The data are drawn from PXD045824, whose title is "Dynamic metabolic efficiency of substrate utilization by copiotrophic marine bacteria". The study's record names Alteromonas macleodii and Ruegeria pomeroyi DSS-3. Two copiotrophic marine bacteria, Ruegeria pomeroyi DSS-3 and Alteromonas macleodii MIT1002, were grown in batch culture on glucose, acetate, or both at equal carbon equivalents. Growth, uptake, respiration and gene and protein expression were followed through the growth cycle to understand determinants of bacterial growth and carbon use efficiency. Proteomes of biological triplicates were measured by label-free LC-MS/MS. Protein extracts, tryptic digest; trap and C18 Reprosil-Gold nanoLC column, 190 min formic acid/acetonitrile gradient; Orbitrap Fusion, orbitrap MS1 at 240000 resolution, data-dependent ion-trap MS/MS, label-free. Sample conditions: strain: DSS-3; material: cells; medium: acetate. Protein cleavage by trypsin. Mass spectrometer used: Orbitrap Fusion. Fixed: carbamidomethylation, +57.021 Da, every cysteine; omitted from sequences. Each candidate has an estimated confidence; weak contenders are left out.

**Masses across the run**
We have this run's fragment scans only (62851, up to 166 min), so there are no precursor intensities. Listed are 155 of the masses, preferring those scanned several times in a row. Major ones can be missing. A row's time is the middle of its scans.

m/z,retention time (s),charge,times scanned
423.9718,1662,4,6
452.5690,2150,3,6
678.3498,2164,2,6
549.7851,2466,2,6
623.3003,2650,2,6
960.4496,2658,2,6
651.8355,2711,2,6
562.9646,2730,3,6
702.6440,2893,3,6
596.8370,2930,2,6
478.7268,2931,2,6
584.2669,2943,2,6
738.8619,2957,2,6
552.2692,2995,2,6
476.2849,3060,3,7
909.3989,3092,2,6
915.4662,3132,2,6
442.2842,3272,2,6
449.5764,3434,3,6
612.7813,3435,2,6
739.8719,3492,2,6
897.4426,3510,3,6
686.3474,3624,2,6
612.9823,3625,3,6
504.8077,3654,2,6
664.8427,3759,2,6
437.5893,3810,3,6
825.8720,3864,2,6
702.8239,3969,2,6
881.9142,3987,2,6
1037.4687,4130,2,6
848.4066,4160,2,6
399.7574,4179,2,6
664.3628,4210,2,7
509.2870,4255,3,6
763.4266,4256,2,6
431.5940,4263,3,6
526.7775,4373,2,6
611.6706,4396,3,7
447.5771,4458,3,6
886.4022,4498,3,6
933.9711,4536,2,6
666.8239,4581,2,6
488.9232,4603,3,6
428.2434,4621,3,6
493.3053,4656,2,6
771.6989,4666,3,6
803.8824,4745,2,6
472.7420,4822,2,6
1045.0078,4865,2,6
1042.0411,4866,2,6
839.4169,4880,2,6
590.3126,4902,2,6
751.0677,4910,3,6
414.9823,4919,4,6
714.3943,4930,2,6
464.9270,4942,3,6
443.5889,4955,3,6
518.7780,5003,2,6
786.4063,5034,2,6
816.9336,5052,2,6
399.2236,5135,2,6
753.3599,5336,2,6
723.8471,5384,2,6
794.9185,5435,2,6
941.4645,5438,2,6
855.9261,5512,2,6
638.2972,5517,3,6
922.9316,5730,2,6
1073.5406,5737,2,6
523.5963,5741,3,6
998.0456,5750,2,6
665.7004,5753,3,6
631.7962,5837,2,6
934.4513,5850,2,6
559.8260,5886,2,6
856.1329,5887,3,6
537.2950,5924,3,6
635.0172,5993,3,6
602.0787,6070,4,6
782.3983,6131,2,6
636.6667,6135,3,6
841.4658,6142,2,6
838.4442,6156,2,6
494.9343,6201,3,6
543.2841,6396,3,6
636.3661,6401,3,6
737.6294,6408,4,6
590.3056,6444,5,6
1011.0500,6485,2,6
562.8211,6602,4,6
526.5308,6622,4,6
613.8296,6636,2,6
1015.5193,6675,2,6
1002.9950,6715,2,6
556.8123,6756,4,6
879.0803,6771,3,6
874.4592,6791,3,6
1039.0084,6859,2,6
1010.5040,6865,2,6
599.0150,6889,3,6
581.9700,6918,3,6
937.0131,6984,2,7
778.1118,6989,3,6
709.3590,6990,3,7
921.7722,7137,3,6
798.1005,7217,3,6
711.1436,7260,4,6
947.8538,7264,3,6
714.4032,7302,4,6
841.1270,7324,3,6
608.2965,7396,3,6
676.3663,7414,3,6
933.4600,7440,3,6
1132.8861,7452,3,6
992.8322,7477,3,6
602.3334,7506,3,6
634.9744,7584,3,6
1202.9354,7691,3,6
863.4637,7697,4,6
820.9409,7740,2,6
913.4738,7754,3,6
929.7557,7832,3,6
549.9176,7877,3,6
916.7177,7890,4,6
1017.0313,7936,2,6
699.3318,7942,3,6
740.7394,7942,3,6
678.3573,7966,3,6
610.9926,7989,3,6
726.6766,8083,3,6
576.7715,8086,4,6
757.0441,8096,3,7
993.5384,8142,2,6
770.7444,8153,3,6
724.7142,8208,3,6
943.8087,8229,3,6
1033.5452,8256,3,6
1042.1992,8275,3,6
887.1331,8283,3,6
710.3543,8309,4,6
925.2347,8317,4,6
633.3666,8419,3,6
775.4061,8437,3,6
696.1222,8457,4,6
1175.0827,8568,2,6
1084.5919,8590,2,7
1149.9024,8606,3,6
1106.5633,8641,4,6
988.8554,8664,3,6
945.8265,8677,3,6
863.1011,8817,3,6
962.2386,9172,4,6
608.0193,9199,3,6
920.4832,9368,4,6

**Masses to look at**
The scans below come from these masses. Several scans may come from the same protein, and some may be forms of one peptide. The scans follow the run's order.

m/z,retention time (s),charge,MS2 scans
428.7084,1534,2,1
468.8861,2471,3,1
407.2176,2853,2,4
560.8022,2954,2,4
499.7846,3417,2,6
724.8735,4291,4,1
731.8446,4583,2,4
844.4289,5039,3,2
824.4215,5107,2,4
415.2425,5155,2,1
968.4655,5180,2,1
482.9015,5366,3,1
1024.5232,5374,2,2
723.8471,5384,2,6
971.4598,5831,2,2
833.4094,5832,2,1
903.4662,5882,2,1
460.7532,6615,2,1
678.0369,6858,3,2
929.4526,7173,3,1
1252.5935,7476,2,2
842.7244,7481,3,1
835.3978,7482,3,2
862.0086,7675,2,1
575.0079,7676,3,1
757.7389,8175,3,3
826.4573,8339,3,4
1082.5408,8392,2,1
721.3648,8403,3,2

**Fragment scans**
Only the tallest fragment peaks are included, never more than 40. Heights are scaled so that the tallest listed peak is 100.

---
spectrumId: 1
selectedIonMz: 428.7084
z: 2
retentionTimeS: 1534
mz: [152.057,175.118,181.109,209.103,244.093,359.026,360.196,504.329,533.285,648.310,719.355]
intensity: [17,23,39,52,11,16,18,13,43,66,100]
Fragment matches:
175.118 → y1
533.285 → y4
648.310 → y5
719.355 → y6
209.103 → b2
181.109 → a2
244.093 → int DQ
Peptide call: HADQMVR [99%]
Source protein: Large ribosomal subunit protein uL1 (rplA, Q5LMQ0)

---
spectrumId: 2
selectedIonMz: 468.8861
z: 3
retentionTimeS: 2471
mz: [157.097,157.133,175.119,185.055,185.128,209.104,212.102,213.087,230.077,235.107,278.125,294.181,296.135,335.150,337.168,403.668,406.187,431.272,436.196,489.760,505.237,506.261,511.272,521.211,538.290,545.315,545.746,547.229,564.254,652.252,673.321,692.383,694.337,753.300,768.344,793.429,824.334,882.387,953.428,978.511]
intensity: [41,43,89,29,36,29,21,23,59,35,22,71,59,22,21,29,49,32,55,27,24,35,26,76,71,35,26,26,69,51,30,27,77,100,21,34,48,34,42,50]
Fragment matches:
175.119 → y1
335.150 → y2
436.196 → y3
564.254 → y4
768.344 → y6
882.387 → y7
953.428 → y8
545.746 → y9++
157.097 → b2
547.229 → y4-NH3
278.125 → int SAH-H2O
296.135 → int SAH
Peptide call: GVSAHANGFQTCR [99%]
Source protein: Sulfite dehydrogenase molybdopterin cofacter-binding subunit SoeA cytosolic protein (soeA, Q5LMK4)
Probably co-isolated: LATMDACR (2+), giving b2 185.128, y3 406.187, y4 521.211, y5 652.252, y6 753.300, y7 824.334

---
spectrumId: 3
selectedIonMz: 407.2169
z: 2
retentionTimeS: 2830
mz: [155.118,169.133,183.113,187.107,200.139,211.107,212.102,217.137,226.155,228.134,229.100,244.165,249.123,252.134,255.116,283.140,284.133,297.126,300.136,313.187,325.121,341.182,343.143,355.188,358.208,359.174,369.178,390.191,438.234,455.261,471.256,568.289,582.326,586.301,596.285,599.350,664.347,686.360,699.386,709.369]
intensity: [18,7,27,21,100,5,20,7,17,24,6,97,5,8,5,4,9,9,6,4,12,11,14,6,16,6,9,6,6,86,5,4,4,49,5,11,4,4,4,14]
Fragment matches:
244.165 → y2
358.208 → y3
455.261 → y4
586.301 → y5
699.386 → y6
228.134 → b2
359.174 → b3
226.155 → y2-H2O
341.182 → y3-NH3
438.234 → y4-NH3
211.107 → b2-NH3
200.139 → a2
212.102 → int PN
229.100 → int MP
343.143 → int MPN
Peptide call: NLMPNPK [99%]
Source protein: Large ribosomal subunit protein uL1 (rplA, Q5LMQ0)

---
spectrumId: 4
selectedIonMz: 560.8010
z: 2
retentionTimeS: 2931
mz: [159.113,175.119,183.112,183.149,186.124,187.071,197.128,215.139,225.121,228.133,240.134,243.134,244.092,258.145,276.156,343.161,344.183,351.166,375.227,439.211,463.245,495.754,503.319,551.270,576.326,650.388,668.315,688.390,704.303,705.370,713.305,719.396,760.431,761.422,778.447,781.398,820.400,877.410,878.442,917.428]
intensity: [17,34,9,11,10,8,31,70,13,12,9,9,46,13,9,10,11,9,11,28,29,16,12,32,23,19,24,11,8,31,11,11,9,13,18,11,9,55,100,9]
Fragment matches:
276.156 → y2
375.227 → y3
503.319 → y4
650.388 → y5
778.447 → y6
244.092 → b3
343.161 → b4
258.145 → y2-H2O
760.431 → y6-H2O
761.422 → y6-NH3
Peptide call: GGEVQFKVEK [99%]
Source protein: Large ribosomal subunit protein uL1 (rplA, Q5LMQ0)

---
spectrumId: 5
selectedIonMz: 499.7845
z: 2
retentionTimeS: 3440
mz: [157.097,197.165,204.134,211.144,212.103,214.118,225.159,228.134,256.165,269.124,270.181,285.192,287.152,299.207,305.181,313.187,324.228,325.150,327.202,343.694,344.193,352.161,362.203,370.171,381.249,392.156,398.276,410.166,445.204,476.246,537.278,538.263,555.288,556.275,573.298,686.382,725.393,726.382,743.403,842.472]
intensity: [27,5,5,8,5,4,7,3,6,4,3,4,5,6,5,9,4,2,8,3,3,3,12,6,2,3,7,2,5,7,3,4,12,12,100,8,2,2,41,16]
Fragment matches:
204.134 → y2
305.181 → y3
362.203 → y4
476.246 → y5
573.298 → y6
287.152 → y6++
686.382 → y7
343.694 → y7++
743.403 → y8
842.472 → y9
157.097 → b2
256.165 → b3
313.187 → b4
344.193 → y4-H2O
555.288 → y6-H2O
556.275 → y6-NH3
725.393 → y8-H2O
726.382 → y8-NH3
285.192 → a4
211.144 → int LP
212.103 → int PN
269.124 → int PNG
270.181 → int VGL
370.171 → int PNGT
Peptide call: GVVGLPNGTGK [99%]
Source protein: Large ribosomal subunit protein uL1 (rplA, Q5LMQ0)

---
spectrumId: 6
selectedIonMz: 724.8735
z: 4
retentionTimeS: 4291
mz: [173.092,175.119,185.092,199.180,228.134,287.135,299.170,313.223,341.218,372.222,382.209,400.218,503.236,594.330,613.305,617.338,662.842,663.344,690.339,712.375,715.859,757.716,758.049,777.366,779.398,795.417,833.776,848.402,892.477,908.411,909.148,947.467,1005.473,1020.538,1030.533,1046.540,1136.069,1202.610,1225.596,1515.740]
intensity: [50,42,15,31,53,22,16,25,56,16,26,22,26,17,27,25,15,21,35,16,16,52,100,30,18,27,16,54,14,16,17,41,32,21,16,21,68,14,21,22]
Fragment matches: no assignments
Peptide call: unassigned

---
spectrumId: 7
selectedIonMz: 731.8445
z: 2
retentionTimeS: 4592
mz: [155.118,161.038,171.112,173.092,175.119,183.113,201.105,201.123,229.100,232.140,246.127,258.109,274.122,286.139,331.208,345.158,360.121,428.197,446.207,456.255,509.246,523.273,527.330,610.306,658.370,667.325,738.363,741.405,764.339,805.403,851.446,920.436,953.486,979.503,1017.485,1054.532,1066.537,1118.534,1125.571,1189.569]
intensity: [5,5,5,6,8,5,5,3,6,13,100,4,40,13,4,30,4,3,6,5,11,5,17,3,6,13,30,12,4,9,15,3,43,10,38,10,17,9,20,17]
Fragment matches:
175.119 → y1
232.140 → y2
331.208 → y3
527.330 → y5
658.370 → y6
805.403 → y7
920.436 → y8
1017.485 → y9
509.246 → y9++
1118.534 → y10
1189.569 → y11
274.122 → b2
345.158 → b3
446.207 → b4
741.405 → y7-CH4SO
953.486 → y9-CH4SO
1054.532 → y10-CH4SO
1125.571 → y11-CH4SO
428.197 → b4-H2O
246.127 → a2
173.092 → int AT
201.105 → int MP-CO
229.100 → int MP
360.121 → int PDM(ox)
Peptide call: CIATPDM(ox)MPVVGR [95%]
Source protein: Large ribosomal subunit protein uL1 (rplA, Q5LMQ0)

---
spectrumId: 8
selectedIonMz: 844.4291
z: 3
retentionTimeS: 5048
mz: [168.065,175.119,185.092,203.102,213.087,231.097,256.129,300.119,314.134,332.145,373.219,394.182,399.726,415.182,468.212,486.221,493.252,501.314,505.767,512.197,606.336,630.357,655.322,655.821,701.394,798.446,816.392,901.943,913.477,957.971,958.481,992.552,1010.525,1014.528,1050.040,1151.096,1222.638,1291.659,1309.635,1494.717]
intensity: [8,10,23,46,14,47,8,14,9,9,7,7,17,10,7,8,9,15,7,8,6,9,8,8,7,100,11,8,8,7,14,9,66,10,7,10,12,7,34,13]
Fragment matches:
175.119 → y1
501.314 → y5
630.357 → y6
701.394 → y7
798.446 → y8
399.726 → y8++
913.477 → y9
1010.525 → y10
505.767 → y10++
1309.635 → y13
655.322 → y13++
1494.717 → y15
816.392 → y16++
1014.528 → y20++
1050.040 → y21++
1151.096 → y23++
231.097 → b2
332.145 → b3
1222.638 → b12
213.087 → b2-H2O
314.134 → b3-H2O
415.182 → b4-H2O
486.221 → b5-H2O
203.102 → a2
185.092 → int PS
300.119 → int PSD
394.182 → int AHGQ
512.197 → int PSDPD
655.821 → y13++ isotope
Peptide call: TETTALIVAHGQPSDPDPAEAALAR [99%]
Source protein: Cobalamin biosynthesis protein CbiX (SPO2745, Q5LPV4)

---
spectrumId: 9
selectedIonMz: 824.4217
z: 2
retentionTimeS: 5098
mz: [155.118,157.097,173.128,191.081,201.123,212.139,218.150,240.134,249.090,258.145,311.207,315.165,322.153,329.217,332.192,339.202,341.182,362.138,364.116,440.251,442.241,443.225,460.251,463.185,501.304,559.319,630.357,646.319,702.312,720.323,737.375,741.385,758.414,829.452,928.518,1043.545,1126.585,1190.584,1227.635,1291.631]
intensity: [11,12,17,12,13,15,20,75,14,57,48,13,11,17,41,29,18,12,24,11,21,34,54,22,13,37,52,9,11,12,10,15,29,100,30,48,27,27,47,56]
Fragment matches:
218.150 → y2
332.192 → y3
460.251 → y4
559.319 → y5
630.357 → y6
758.414 → y7
829.452 → y8
928.518 → y9
1043.545 → y10
1190.584 → y11
1291.631 → y12
646.319 → y12++
157.097 → b2
258.145 → b3
720.323 → b7
201.123 → y2-NH3
315.165 → y3-NH3
442.241 → y4-H2O
443.225 → y4-NH3
741.385 → y7-NH3
1126.585 → y11-CH4SO
1227.635 → y12-CH4SO
737.375 → y14-H2O++
240.134 → b3-H2O
339.202 → b4-H2O
440.251 → b5-H2O
702.312 → b7-H2O
249.090 → int TM(ox)
362.138 → int M(ox)DV
364.116 → int TM(ox)D
463.185 → int VTM(ox)D
Peptide call: VGTVTM(ox)DVAQAVQNAK [99%]
Source protein: Large ribosomal subunit protein uL1 (rplA, Q5LMQ0)

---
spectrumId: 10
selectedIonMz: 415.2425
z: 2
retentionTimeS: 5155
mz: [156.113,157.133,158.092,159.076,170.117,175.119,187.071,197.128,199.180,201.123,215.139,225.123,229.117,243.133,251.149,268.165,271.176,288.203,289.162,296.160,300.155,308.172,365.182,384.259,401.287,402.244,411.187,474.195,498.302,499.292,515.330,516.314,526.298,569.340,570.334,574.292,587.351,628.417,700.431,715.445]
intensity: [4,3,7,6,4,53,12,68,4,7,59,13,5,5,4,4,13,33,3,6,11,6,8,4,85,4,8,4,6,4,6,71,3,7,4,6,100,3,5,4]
Fragment matches:
175.119 → y1
288.203 → y2
401.287 → y3
516.314 → y4
587.351 → y5
700.431 → y6
243.133 → b2
158.092 → y1-NH3
271.176 → y2-NH3
384.259 → y3-NH3
498.302 → y4-H2O
499.292 → y4-NH3
569.340 → y5-H2O
225.123 → b2-H2O
296.160 → b3-H2O
411.187 → b4-H2O
215.139 → a2
159.076 → int AD-CO
187.071 → int AD
201.123 → int DL-CO
229.117 → int DL
300.155 → int LAD
Peptide call: ELADLLR [85%]; else EIADLLR [15%]
The I/L forms fit the peaks equally well.
Source protein: DNA-binding protein, excisionase family (SPO1792, Q5LSH6)

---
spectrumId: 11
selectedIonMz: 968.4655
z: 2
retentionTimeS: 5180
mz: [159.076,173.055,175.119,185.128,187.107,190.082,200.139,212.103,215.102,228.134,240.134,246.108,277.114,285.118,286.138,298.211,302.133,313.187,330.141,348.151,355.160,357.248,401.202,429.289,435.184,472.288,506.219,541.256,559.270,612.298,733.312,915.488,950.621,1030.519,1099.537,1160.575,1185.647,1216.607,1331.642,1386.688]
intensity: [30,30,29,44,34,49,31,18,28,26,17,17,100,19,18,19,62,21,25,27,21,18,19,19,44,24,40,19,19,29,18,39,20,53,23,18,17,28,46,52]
Fragment matches:
190.082 → y2
277.114 → y3
348.151 → y4
435.184 → y5
506.219 → y6
185.128 → b2
298.211 → b3
1030.519 → b11
1331.642 → b14
173.055 → y2-NH3
330.141 → y4-H2O
1099.537 → b12-H2O
159.076 → int AS
187.107 → int VS
212.103 → int GPG
215.102 → int VD
246.108 → int SAS
286.138 → int DVA
302.133 → int SVD
401.202 → int VSVD
Peptide call: IALSSTM(ox)GPGVSVDVASASGN [50%]; else IAISSTM(ox)GPGVSVDVASASGN [50%]
The I/L forms fit the peaks equally well.
Source protein: Large ribosomal subunit protein uL1 (rplA, Q5LMQ0)

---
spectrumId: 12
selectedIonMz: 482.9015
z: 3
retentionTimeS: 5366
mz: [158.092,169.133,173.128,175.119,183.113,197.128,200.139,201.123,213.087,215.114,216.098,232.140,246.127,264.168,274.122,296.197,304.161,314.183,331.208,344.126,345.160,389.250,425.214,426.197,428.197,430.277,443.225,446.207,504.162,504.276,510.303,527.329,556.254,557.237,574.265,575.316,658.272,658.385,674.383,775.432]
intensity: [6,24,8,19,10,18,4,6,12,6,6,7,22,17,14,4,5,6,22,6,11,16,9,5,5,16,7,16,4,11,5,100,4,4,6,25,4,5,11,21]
Compared with scan 7, this peptide measures about 15.99 Da lighter. The peaks in common include that scan's b2, b3, b4, y1, y2, y3 and y5.
Fragment matches:
175.119 → y1
232.140 → y2
331.208 → y3
430.277 → y4
527.329 → y5
264.168 → y5++
274.122 → b2
345.160 → b3
446.207 → b4
158.092 → y1-NH3
215.114 → y2-NH3
314.183 → y3-NH3
510.303 → y5-NH3
428.197 → b4-H2O
246.127 → a2
169.133 → int PV-CO
197.128 → int PV
213.087 → int PD
296.197 → int PVV
344.126 → int PDM
Peptide call: CIATPDMMPVVGR [99%]
Source protein: Large ribosomal subunit protein uL1 (rplA, Q5LMQ0)
Probably co-isolated: QVSQMVTVADLTR (3+), giving y3 389.250, b4 443.225, y4 504.276, b5 574.265, y5 575.316, y6 674.383, y7 775.432

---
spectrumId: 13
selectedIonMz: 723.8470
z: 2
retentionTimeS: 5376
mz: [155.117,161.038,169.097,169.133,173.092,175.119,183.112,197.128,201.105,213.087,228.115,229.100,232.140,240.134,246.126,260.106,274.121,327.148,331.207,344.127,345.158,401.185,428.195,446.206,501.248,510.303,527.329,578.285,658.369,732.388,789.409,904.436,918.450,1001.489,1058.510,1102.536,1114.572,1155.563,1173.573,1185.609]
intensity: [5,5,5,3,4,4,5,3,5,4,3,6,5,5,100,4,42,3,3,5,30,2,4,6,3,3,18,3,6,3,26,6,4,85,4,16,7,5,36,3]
Same neutral mass as scan 12, at another charge and at about the same time. The peaks in common include scan 12's b2, b3, b4, y1, y2, y3 and y5.
Fragment matches:
175.119 → y1
232.140 → y2
331.207 → y3
527.329 → y5
658.369 → y6
789.409 → y7
904.436 → y8
1001.489 → y9
501.248 → y9++
1102.536 → y10
1173.573 → y11
274.121 → b2
345.158 → b3
446.206 → b4
510.303 → y5-NH3
1155.563 → y11-H2O
578.285 → y11-H2O++
327.148 → b3-H2O
428.195 → b4-H2O
246.126 → a2
169.133 → int PV-CO
173.092 → int AT
197.128 → int PV
201.105 → int MP-CO
213.087 → int PD
229.100 → int MP
344.127 → int PDM
Peptide call: CIATPDMMPVVGR [99%]
Source protein: Large ribosomal subunit protein uL1 (rplA, Q5LMQ0)

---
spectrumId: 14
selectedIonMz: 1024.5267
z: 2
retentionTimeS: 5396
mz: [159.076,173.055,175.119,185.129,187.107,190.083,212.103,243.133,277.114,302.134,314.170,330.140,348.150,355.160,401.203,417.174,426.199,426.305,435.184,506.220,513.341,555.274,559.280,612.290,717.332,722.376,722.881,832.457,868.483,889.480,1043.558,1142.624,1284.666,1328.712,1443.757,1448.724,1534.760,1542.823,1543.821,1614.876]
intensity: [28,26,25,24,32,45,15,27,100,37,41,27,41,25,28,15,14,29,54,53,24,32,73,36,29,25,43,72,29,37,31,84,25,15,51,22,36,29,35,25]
Fragment matches:
190.083 → y2
277.114 → y3
348.150 → y4
435.184 → y5
506.220 → y6
426.305 → b4
513.341 → b5
832.457 → b8
889.480 → b9
1043.558 → b11
1142.624 → b12
1328.712 → b14
1443.757 → b15
722.376 → b15++
1542.823 → b16
173.055 → y2-NH3
330.140 → y4-H2O
417.174 → y5-H2O
159.076 → int AS
185.129 → int IA
187.107 → int VS
212.103 → int GPG
302.134 → int SVD
314.170 → int VDV
401.203 → int VSVD
555.274 → int PGVSVD
722.881 → b15++ isotope
1543.821 → b16 isotope
Peptide call: KIALSSTMGPGVSVDVASASGN [45%]; else KIAISSTMGPGVSVDVASASGN [45%]
The I/L forms fit the peaks equally well.
Source protein: Large ribosomal subunit protein uL1 (rplA, Q5LMQ0)

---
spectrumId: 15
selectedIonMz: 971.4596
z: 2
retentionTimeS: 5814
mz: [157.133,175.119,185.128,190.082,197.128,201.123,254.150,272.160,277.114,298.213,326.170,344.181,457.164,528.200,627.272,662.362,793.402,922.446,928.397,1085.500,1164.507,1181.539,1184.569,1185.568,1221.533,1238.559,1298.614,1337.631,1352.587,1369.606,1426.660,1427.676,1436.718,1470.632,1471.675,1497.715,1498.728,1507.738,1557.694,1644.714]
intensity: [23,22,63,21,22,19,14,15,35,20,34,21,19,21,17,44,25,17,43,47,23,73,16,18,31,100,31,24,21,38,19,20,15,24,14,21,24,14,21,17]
Fragment matches:
190.082 → y2
277.114 → y3
928.397 → y10
1181.539 → y13
1238.559 → y14
1369.606 → y15
1557.694 → y17
1644.714 → y18
185.128 → b2
298.213 → b3
1337.631 → b14
1436.718 → b15
1507.738 → b16
1164.507 → y13-NH3
1221.533 → y14-NH3
1352.587 → y15-NH3
157.133 → a2
201.123 → int LS
254.150 → int PGV
272.160 → int ALS
Peptide call: IALSSTMGPGVSVDVASASGN and a sodium ion in place of a proton (+21.982 Da), position not fixed by the fragments [45%]; else IAISSTMGPGVSVDVASASGN, carrying a sodium ion in place of a proton (+21.982 Da) at an undetermined site [45%]
The I/L forms fit the peaks equally well.
Source protein: Large ribosomal subunit protein uL1 (rplA, Q5LMQ0)

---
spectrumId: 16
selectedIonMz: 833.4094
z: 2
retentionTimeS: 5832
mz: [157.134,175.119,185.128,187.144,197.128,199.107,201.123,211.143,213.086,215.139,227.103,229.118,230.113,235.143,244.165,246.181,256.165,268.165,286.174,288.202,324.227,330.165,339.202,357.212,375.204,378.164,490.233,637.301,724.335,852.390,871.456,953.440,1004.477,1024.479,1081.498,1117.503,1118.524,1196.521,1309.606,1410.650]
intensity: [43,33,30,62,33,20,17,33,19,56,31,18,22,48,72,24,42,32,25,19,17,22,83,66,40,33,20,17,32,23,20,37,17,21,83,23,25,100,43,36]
Fragment matches:
244.165 → y2
375.204 → y3
490.233 → y4
637.301 → y5
724.335 → y6
852.390 → y7
953.440 → y8
1024.479 → y9
1081.498 → y10
1196.521 → y11
1309.606 → y12
1410.650 → y13
256.165 → b3
357.212 → b4
339.202 → b4-H2O
157.134 → int AI-CO
185.128 → int AI
187.144 → int IT-CO
197.128 → int IT-H2O
201.123 → int LD-CO
215.139 → int IT
229.118 → int LD
230.113 → int TQ
268.165 → int AIT-H2O
286.174 → int AIT
330.165 → int TLD
Peptide call: AAITLDGATQSFDMPK [99%]
Source protein: Phenylacetic acid degradation oxidoreductase PaaK (paaK, Q5LVE9)

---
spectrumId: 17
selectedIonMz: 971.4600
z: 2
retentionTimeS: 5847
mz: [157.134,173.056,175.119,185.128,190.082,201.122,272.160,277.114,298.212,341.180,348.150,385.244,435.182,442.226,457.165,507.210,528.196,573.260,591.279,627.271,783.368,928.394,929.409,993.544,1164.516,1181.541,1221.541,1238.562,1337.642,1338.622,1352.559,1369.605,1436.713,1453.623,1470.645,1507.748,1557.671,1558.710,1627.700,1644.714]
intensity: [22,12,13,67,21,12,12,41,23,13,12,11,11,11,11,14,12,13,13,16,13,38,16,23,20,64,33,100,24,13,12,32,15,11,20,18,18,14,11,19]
Fragment matches:
190.082 → y2
277.114 → y3
348.150 → y4
435.182 → y5
928.394 → y10
1181.541 → y13
1238.562 → y14
1369.605 → y15
1470.645 → y16
1557.671 → y17
1644.714 → y18
185.128 → b2
298.212 → b3
385.244 → b4
1337.642 → b14
1436.713 → b15
1507.748 → b16
173.056 → y2-NH3
1164.516 → y13-NH3
1221.541 → y14-NH3
1352.559 → y15-NH3
1453.623 → y16-NH3
1627.700 → y18-NH3
157.134 → a2
201.122 → int LS
272.160 → int ALS
341.180 → int PGVS
Peptide call: IALSSTMGPGVSVDVASASGN, carrying a sodium ion in place of a proton (+21.982 Da) at an undetermined site [45%]; else IAISSTMGPGVSVDVASASGN + a sodium ion in place of a proton (+21.982 Da) (site open) [45%]
The I/L forms fit the peaks equally well.
Source protein: Large ribosomal subunit protein uL1 (rplA, Q5LMQ0)

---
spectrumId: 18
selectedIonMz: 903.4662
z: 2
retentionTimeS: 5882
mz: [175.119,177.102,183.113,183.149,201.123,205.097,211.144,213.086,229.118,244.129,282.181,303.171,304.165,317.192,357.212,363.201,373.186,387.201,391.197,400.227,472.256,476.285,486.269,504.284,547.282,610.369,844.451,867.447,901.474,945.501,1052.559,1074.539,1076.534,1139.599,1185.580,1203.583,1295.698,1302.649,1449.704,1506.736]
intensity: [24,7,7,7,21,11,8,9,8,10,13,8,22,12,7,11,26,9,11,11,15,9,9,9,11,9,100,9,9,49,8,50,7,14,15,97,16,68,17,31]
Fragment matches:
175.119 → y1
317.192 → y3
547.282 → y5
844.451 → y8
945.501 → y9
1074.539 → y10
1203.583 → y11
1302.649 → y12
1506.736 → y14
201.123 → b2
357.212 → b4
504.284 → b5
1185.580 → y11-H2O
183.113 → b2-H2O
282.181 → b3-H2O
486.269 → b5-H2O
476.285 → a5
177.102 → int GF-CO
205.097 → int GF
229.118 → int VE
244.129 → int SVG
304.165 → int VGF
391.197 → int SVGF
Peptide call: LSVGFVEETPSITEAAR [99%]
Source protein: Cobalamin biosynthesis protein CbiX (SPO2745, Q5LPV4)

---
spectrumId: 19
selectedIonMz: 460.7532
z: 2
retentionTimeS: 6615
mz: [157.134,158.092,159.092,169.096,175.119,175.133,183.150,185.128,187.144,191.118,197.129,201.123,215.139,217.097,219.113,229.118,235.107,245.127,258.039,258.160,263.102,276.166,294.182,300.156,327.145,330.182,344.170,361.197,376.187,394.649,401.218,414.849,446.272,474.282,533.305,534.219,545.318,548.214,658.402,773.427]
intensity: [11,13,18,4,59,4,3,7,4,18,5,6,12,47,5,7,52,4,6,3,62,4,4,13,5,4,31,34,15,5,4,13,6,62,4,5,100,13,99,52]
Fragment matches:
175.119 → y1
361.197 → y2
474.282 → y3
545.318 → y4
658.402 → y5
773.427 → y6
263.102 → b2
376.187 → b3
158.092 → y1-NH3
344.170 → y2-NH3
235.107 → a2
157.134 → int LA-CO
185.128 → int LA
201.123 → int DL-CO
229.118 → int DL
300.156 → int DLA
159.092 → immonium W
Peptide call: FDLAIWR [99%]
Source protein: DNA-binding protein, excisionase family (SPO1792, Q5LSH6)

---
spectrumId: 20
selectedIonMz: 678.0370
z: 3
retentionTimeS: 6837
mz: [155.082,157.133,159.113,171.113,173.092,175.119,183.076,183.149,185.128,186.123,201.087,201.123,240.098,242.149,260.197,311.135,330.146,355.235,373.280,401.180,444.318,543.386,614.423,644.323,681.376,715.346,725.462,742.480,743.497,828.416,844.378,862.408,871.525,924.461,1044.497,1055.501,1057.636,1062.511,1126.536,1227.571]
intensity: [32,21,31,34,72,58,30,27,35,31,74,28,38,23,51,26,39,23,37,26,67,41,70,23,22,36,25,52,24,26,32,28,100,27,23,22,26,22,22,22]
Fragment matches:
260.197 → y2
373.280 → y3
444.318 → y4
543.386 → y5
614.423 → y6
742.480 → y7
871.525 → y8
201.087 → b2
1062.511 → b10
725.462 → y7-NH3
183.076 → b2-H2O
330.146 → b3-H2O
401.180 → b4-H2O
715.346 → b7-H2O
844.378 → b8-H2O
1044.497 → b10-H2O
173.092 → a2
171.113 → int AV
186.123 → int GK
201.123 → int LS
242.149 → int AVA
355.235 → int AVAL
Peptide call: EAFAGKEELSVEQAVALIK [99%]
Source protein: Large ribosomal subunit protein uL1 (rplA, Q5LMQ0)
Probably co-isolated: LAAAEEEIINPLSMTAMDQAGQIHR (4+), giving y1 175.119, b2 185.128, y6 681.376, y8 924.461, y9 1055.501, y10 1126.536

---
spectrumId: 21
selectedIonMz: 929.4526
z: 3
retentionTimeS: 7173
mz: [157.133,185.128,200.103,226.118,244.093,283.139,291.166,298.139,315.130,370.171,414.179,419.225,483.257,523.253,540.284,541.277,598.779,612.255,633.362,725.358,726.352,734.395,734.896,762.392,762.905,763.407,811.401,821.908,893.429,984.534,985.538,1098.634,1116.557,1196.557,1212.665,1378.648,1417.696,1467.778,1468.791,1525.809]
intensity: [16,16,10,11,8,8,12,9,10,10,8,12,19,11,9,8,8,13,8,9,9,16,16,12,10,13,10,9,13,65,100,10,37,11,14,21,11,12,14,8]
Fragment matches:
291.166 → y3
419.225 → y4
633.362 → y6
762.392 → y7
893.429 → y8
1378.648 → y13
483.257 → b5
811.401 → b8
541.277 → b12++
1196.557 → b13
598.779 → b13++
298.139 → b6-NH3++
200.103 → int AAG
244.093 → int GAD
315.130 → int AGAD
Peptide call: GPKAEEAQAAGADIVGAEDLMETIQSGK [90%]
Source protein: Large ribosomal subunit protein uL1 (rplA, Q5LMQ0)

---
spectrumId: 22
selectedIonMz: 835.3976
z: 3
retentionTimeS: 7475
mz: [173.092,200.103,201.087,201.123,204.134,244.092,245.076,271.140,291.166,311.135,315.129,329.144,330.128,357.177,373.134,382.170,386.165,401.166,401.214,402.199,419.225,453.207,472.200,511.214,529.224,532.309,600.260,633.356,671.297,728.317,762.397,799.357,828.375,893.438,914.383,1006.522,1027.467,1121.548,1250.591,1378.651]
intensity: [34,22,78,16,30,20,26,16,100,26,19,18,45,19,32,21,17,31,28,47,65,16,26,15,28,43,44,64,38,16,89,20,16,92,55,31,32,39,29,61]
Compared with scan 21, the neutral mass is about 282.16 Da lighter. Recurring here: that scan's y3, y4, y6, y7, y8 and y13. Shifted by that mass: that scan's b5 to 201.087 (b2 here), b8 to 529.224 (b5 here), b13 to 914.383 (b10 here).
Fragment matches:
204.134 → y2
291.166 → y3
419.225 → y4
532.309 → y5
633.356 → y6
762.397 → y7
893.438 → y8
1006.522 → y9
1121.548 → y10
1250.591 → y11
1378.651 → y13
201.087 → b2
330.128 → b3
401.166 → b4
529.224 → b5
600.260 → b6
671.297 → b7
728.317 → b8
799.357 → b9
914.383 → b10
1027.467 → b11
401.214 → y4-H2O
402.199 → y4-NH3
511.214 → b5-H2O
173.092 → a2
200.103 → int AQ
244.092 → int GAD
245.076 → int ED
271.140 → int AQA
311.135 → int EAQ-H2O
315.129 → int AGAD
329.144 → int EAQ
357.177 → int GADI
373.134 → int GAED
Peptide call: AEEAQAAGADIVGAEDLMETIQSGK [99%]
Source protein: Large ribosomal subunit protein uL1 (rplA, Q5LMQ0)

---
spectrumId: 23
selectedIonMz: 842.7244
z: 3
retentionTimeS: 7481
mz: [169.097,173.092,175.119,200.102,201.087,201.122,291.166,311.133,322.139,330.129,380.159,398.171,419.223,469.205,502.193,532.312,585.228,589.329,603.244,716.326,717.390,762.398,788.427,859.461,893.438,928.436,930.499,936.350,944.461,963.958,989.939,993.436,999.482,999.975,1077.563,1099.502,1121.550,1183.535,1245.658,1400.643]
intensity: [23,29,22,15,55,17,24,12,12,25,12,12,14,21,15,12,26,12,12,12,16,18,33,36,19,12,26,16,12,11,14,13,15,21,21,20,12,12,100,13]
Compared with scan 22, this peptide measures about 21.98 Da heavier. Shared peaks include that scan's b2, b3, y3, y4, y5, y7, y8 and y10.
Fragment matches:
291.166 → y3
419.223 → y4
532.312 → y5
762.398 → y7
893.438 → y8
1121.550 → y10
928.436 → y18++
963.958 → y19++
999.482 → y20++
201.087 → b2
330.129 → b3
173.092 → a2
200.102 → int AAG
322.139 → int AD(na)I
Peptide call: AEEAQAAGADIVGAEDLMETIQSGK, carrying a sodium ion in place of a proton (+21.982 Da) at an undetermined site [90%]
Source protein: Large ribosomal subunit protein uL1 (rplA, Q5LMQ0)

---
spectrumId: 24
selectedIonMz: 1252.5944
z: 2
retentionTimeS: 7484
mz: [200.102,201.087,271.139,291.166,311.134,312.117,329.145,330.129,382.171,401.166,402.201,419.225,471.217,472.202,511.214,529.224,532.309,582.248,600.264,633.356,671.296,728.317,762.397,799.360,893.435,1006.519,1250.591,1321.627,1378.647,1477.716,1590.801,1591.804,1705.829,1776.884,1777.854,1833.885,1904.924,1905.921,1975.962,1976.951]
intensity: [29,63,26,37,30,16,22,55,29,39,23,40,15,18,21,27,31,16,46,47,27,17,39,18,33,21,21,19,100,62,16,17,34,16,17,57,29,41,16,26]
The same neutral mass as scan 22, at another charge and at about the same time. Shared peaks include that scan's y4, y5, y6, y7, y8, y9, y11 and y13.
Fragment matches:
291.166 → y3
419.225 → y4
532.309 → y5
633.356 → y6
762.397 → y7
893.435 → y8
1006.519 → y9
1250.591 → y11
1321.627 → y12
1378.647 → y13
1477.716 → y14
1590.801 → y15
1705.829 → y16
1833.885 → y18
1904.924 → y19
1975.962 → y20
201.087 → b2
330.129 → b3
401.166 → b4
529.224 → b5
600.264 → b6
671.296 → b7
728.317 → b8
799.360 → b9
402.201 → y4-NH3
312.117 → b3-H2O
511.214 → b5-H2O
582.248 → b6-H2O
200.102 → int AQ
271.139 → int AQA
311.134 → int EAQ-H2O
329.145 → int EAQ
1591.804 → y15 isotope
1905.921 → y19 isotope
1976.951 → y20 isotope
Peptide call: AEEAQAAGADIVGAEDLMETIQSGK [99%]
Source protein: Large ribosomal subunit protein uL1 (rplA, Q5LMQ0)

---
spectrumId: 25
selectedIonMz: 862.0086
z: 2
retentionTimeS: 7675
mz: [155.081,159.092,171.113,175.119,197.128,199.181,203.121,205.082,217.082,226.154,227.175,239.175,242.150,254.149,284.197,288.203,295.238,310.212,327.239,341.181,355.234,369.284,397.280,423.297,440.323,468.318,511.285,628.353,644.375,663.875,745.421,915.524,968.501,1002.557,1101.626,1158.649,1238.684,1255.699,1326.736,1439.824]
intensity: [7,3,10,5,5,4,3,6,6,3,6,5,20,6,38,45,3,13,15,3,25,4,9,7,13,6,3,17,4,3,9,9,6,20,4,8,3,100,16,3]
Fragment matches:
175.119 → y1
288.203 → y2
644.375 → y6
745.421 → y7
915.524 → y9
1002.557 → y10
1101.626 → y11
1158.649 → y12
1255.699 → y13
628.353 → y13++
1326.736 → y14
663.875 → y14++
1439.824 → y15
171.113 → b2
284.197 → b3
397.280 → b4
468.318 → b5
1238.684 → y13-NH3
369.284 → a4
440.323 → a5
155.081 → int PG
199.181 → int LL-CO
227.175 → int LL
242.150 → int GLA
254.149 → int PGV
341.181 → int PGVS
511.285 → int PGVSGI
Peptide call: GLLLAPGVSGITGLADLR [99%]
Source protein: DNA-binding protein, excisionase family (SPO1792, Q5LSH6)

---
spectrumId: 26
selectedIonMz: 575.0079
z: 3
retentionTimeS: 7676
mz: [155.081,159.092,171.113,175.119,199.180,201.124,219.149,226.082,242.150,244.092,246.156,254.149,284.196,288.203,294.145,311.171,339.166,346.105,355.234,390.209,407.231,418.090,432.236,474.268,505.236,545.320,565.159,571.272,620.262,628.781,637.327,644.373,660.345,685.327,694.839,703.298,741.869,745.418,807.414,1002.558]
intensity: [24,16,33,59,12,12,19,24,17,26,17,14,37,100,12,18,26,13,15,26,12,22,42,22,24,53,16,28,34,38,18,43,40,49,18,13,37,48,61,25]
The same neutral mass as scan 25, in a different charge state and at about the same time. Shared peaks include that scan's b2, b3, y1, y2, y6, y7 and y10.
Fragment matches:
175.119 → y1
288.203 → y2
474.268 → y4
644.373 → y6
745.418 → y7
1002.558 → y10
171.113 → b2
284.196 → b3
242.150 → int GLA
254.149 → int PGV
Peptide call: GLLLAPGVSGITGLADLR [90%]
Source protein: DNA-binding protein, excisionase family (SPO1792, Q5LSH6)

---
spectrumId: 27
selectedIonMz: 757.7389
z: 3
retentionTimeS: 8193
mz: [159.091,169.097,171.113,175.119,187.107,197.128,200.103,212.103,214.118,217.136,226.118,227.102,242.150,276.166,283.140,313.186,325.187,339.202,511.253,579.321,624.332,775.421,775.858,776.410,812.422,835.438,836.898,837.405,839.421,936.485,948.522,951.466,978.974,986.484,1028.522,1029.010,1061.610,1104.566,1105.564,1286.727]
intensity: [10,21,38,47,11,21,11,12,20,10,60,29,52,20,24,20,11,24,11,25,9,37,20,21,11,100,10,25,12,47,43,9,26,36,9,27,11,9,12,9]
Fragment matches: no assignments
Peptide call: unidentified

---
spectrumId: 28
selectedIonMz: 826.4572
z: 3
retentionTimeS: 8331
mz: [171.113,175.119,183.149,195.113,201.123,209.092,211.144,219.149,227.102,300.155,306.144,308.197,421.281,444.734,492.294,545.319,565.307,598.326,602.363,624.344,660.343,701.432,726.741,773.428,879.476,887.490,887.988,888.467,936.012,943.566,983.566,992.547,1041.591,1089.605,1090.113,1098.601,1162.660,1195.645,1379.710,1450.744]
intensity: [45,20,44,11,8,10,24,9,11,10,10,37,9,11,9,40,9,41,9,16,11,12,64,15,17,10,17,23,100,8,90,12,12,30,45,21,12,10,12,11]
Fragment matches:
175.119 → y1
545.319 → y4
660.343 → y5
773.428 → y6
983.566 → y8
1098.601 → y9
1379.710 → y12
1450.744 → y13
887.490 → y16++
936.012 → y17++
992.547 → y18++
1089.605 → y20++
726.741 → y20+++
171.113 → b2
300.155 → b3
183.149 → int PL-CO
195.113 → int PP
209.092 → int EP-H2O
211.144 → int PL
227.102 → int EP
308.197 → int PPL
421.281 → int LPPI
887.988 → y16++ isotope
1090.113 → y20++ isotope
Peptide call: VAEPPLPPILAGSHDPLLDWALR [99%]
Source protein: DNA-binding protein, excisionase family (SPO1792, Q5LSH6)

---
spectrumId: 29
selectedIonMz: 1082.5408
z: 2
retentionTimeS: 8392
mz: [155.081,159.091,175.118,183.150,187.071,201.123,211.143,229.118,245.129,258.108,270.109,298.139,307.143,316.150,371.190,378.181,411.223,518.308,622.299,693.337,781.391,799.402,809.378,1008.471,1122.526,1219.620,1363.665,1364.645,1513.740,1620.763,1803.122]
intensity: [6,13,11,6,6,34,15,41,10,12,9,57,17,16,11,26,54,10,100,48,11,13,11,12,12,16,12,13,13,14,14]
Fragment matches:
307.143 → y2
378.181 → y3
622.299 → y5
693.337 → y6
1008.471 → y9
1122.526 → y10
1363.665 → y12
1620.763 → y15
229.118 → b2
316.150 → b3
298.139 → b3-H2O
411.223 → b4-H2O
201.123 → a2
187.071 → int DA
245.129 → int PF
258.108 → int DAA
371.190 → int LDAA
Peptide call: DLSILDAALQNSLDAPFACK as its M+2 isotope [98%]
Source protein: Phenylacetic acid degradation oxidoreductase PaaK (paaK, Q5LVE9)

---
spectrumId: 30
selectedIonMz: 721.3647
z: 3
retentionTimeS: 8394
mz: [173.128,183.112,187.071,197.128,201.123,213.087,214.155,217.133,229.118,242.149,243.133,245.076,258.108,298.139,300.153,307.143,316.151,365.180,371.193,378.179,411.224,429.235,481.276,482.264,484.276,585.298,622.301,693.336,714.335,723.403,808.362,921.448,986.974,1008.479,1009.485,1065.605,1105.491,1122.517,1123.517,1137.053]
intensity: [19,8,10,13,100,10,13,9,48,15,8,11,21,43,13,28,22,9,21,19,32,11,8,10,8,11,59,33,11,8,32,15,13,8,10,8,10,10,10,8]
Fragment matches:
307.143 → y2
378.179 → y3
622.301 → y5
693.336 → y6
808.362 → y7
921.448 → y8
1008.479 → y9
1122.517 → y10
229.118 → b2
316.151 → b3
429.235 → b4
1105.491 → y10-NH3
298.139 → b3-H2O
411.224 → b4-H2O
201.123 → a2
187.071 → int DA
214.155 → int LQ-CO
242.149 → int LQ
258.108 → int DAA
300.153 → int LDA
371.193 → int LDAA
1123.517 → y10 isotope
Peptide call: DLSILDAALQNSLDAPFACK [99%]
Source protein: Phenylacetic acid degradation oxidoreductase PaaK (paaK, Q5LVE9)

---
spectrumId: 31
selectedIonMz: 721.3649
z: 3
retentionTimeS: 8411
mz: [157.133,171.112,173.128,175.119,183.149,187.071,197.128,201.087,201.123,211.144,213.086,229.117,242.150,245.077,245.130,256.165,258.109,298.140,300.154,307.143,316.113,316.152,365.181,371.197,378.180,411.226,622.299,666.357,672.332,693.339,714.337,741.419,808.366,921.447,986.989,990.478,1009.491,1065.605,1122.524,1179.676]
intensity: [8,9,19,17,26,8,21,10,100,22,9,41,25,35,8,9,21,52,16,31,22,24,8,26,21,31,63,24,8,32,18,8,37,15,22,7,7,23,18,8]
The same precursor as scan 30 and at about the same time. Recurring here: that scan's b3, y2, y3, y5, y6, y7, y8 and y10.
Fragment matches:
307.143 → y2
378.180 → y3
622.299 → y5
693.339 → y6
808.366 → y7
921.447 → y8
1122.524 → y10
229.117 → b2
316.152 → b3
990.478 → y9-H2O
298.140 → b3-H2O
411.226 → b4-H2O
201.123 → a2
187.071 → int DA
242.150 → int LQ
245.130 → int PF
256.165 → int AAL
258.109 → int DAA
300.154 → int LDA
Peptide call: DLSILDAALQNSLDAPFACK [90%]
Source protein: Phenylacetic acid degradation oxidoreductase PaaK (paaK, Q5LVE9)

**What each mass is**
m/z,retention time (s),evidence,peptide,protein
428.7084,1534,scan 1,HADQMVR,rplA
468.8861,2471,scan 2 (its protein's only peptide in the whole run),GVSAHANGFQTCR,soeA (rests on one peptide)
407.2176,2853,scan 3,NLMPNPK,rplA
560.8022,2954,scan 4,GGEVQFKVEK,rplA
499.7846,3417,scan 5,GVVGLPNGTGK,rplA
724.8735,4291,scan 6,unassigned,-
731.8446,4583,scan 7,CIATPDM(ox)MPVVGR,rplA
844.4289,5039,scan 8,TETTALIVAHGQPSDPDPAEAALAR,Cobalamin biosynthesis protein CbiX (Q5LPV4)
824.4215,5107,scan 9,VGTVTM(ox)DVAQAVQNAK,rplA
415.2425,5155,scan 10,ELADLLR,"DNA-binding protein, excisionase family (Q5LSH6)"
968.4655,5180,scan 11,IALSSTM(ox)GPGVSVDVASASGN (I or L uncertain),rplA
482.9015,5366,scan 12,CIATPDMMPVVGR,rplA
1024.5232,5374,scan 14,KIALSSTMGPGVSVDVASASGN (I or L uncertain),rplA
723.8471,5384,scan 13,CIATPDMMPVVGR,rplA
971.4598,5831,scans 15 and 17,"IALSSTMGPGVSVDVASASGN and a sodium ion in place of a proton (+21.982 Da), position not fixed by the fragments (I or L uncertain)",rplA
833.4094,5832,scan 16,AAITLDGATQSFDMPK,paaK
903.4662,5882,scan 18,LSVGFVEETPSITEAAR,Cobalamin biosynthesis protein CbiX (Q5LPV4)
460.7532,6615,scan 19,FDLAIWR,"DNA-binding protein, excisionase family (Q5LSH6)"
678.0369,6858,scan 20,EAFAGKEELSVEQAVALIK,rplA
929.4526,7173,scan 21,GPKAEEAQAAGADIVGAEDLMETIQSGK,rplA
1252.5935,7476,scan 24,AEEAQAAGADIVGAEDLMETIQSGK,rplA
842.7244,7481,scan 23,AEEAQAAGADIVGAEDLMETIQSGK with a sodium ion in place of a proton (+21.982 Da); the site is not settled,rplA
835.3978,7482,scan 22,AEEAQAAGADIVGAEDLMETIQSGK,rplA
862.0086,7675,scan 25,GLLLAPGVSGITGLADLR,"DNA-binding protein, excisionase family (Q5LSH6)"
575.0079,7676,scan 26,GLLLAPGVSGITGLADLR,"DNA-binding protein, excisionase family (Q5LSH6)"
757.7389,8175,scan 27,unassigned,-
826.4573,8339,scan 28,VAEPPLPPILAGSHDPLLDWALR,"DNA-binding protein, excisionase family (Q5LSH6)"
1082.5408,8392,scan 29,DLSILDAALQNSLDAPFACK as its M+2 isotope,paaK
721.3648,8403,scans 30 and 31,DLSILDAALQNSLDAPFACK,paaK

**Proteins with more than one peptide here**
- Scans 1, 3, 4, 5, 7, 9, 11, 12, 13, 14, 15, 17, 20, 21, 22, 23 and 24: 11 peptides of Large ribosomal subunit protein uL1 (rplA, Q5LMQ0). These scans cover residues 13-31, 54-71, 81-108, 114-126, 135-167 and 211-232 of its 232 residues.
- Scans 8 and 18: 2 peptides of Cobalamin biosynthesis protein CbiX (SPO2745, Q5LPV4). These scans cover residues 25-49 and 180-196 of its 255 residues.
- Scans 10, 19, 25, 26 and 28: 4 peptides of DNA-binding protein, excisionase family (SPO1792, Q5LSH6). These scans cover residues 9-15, 59-81, 144-161 and 239-245 of its 290 residues.
- Scans 16, 29, 30 and 31: 2 peptides of Phenylacetic acid degradation oxidoreductase PaaK (paaK, Q5LVE9). These scans cover residues 270-305 of its 357 residues.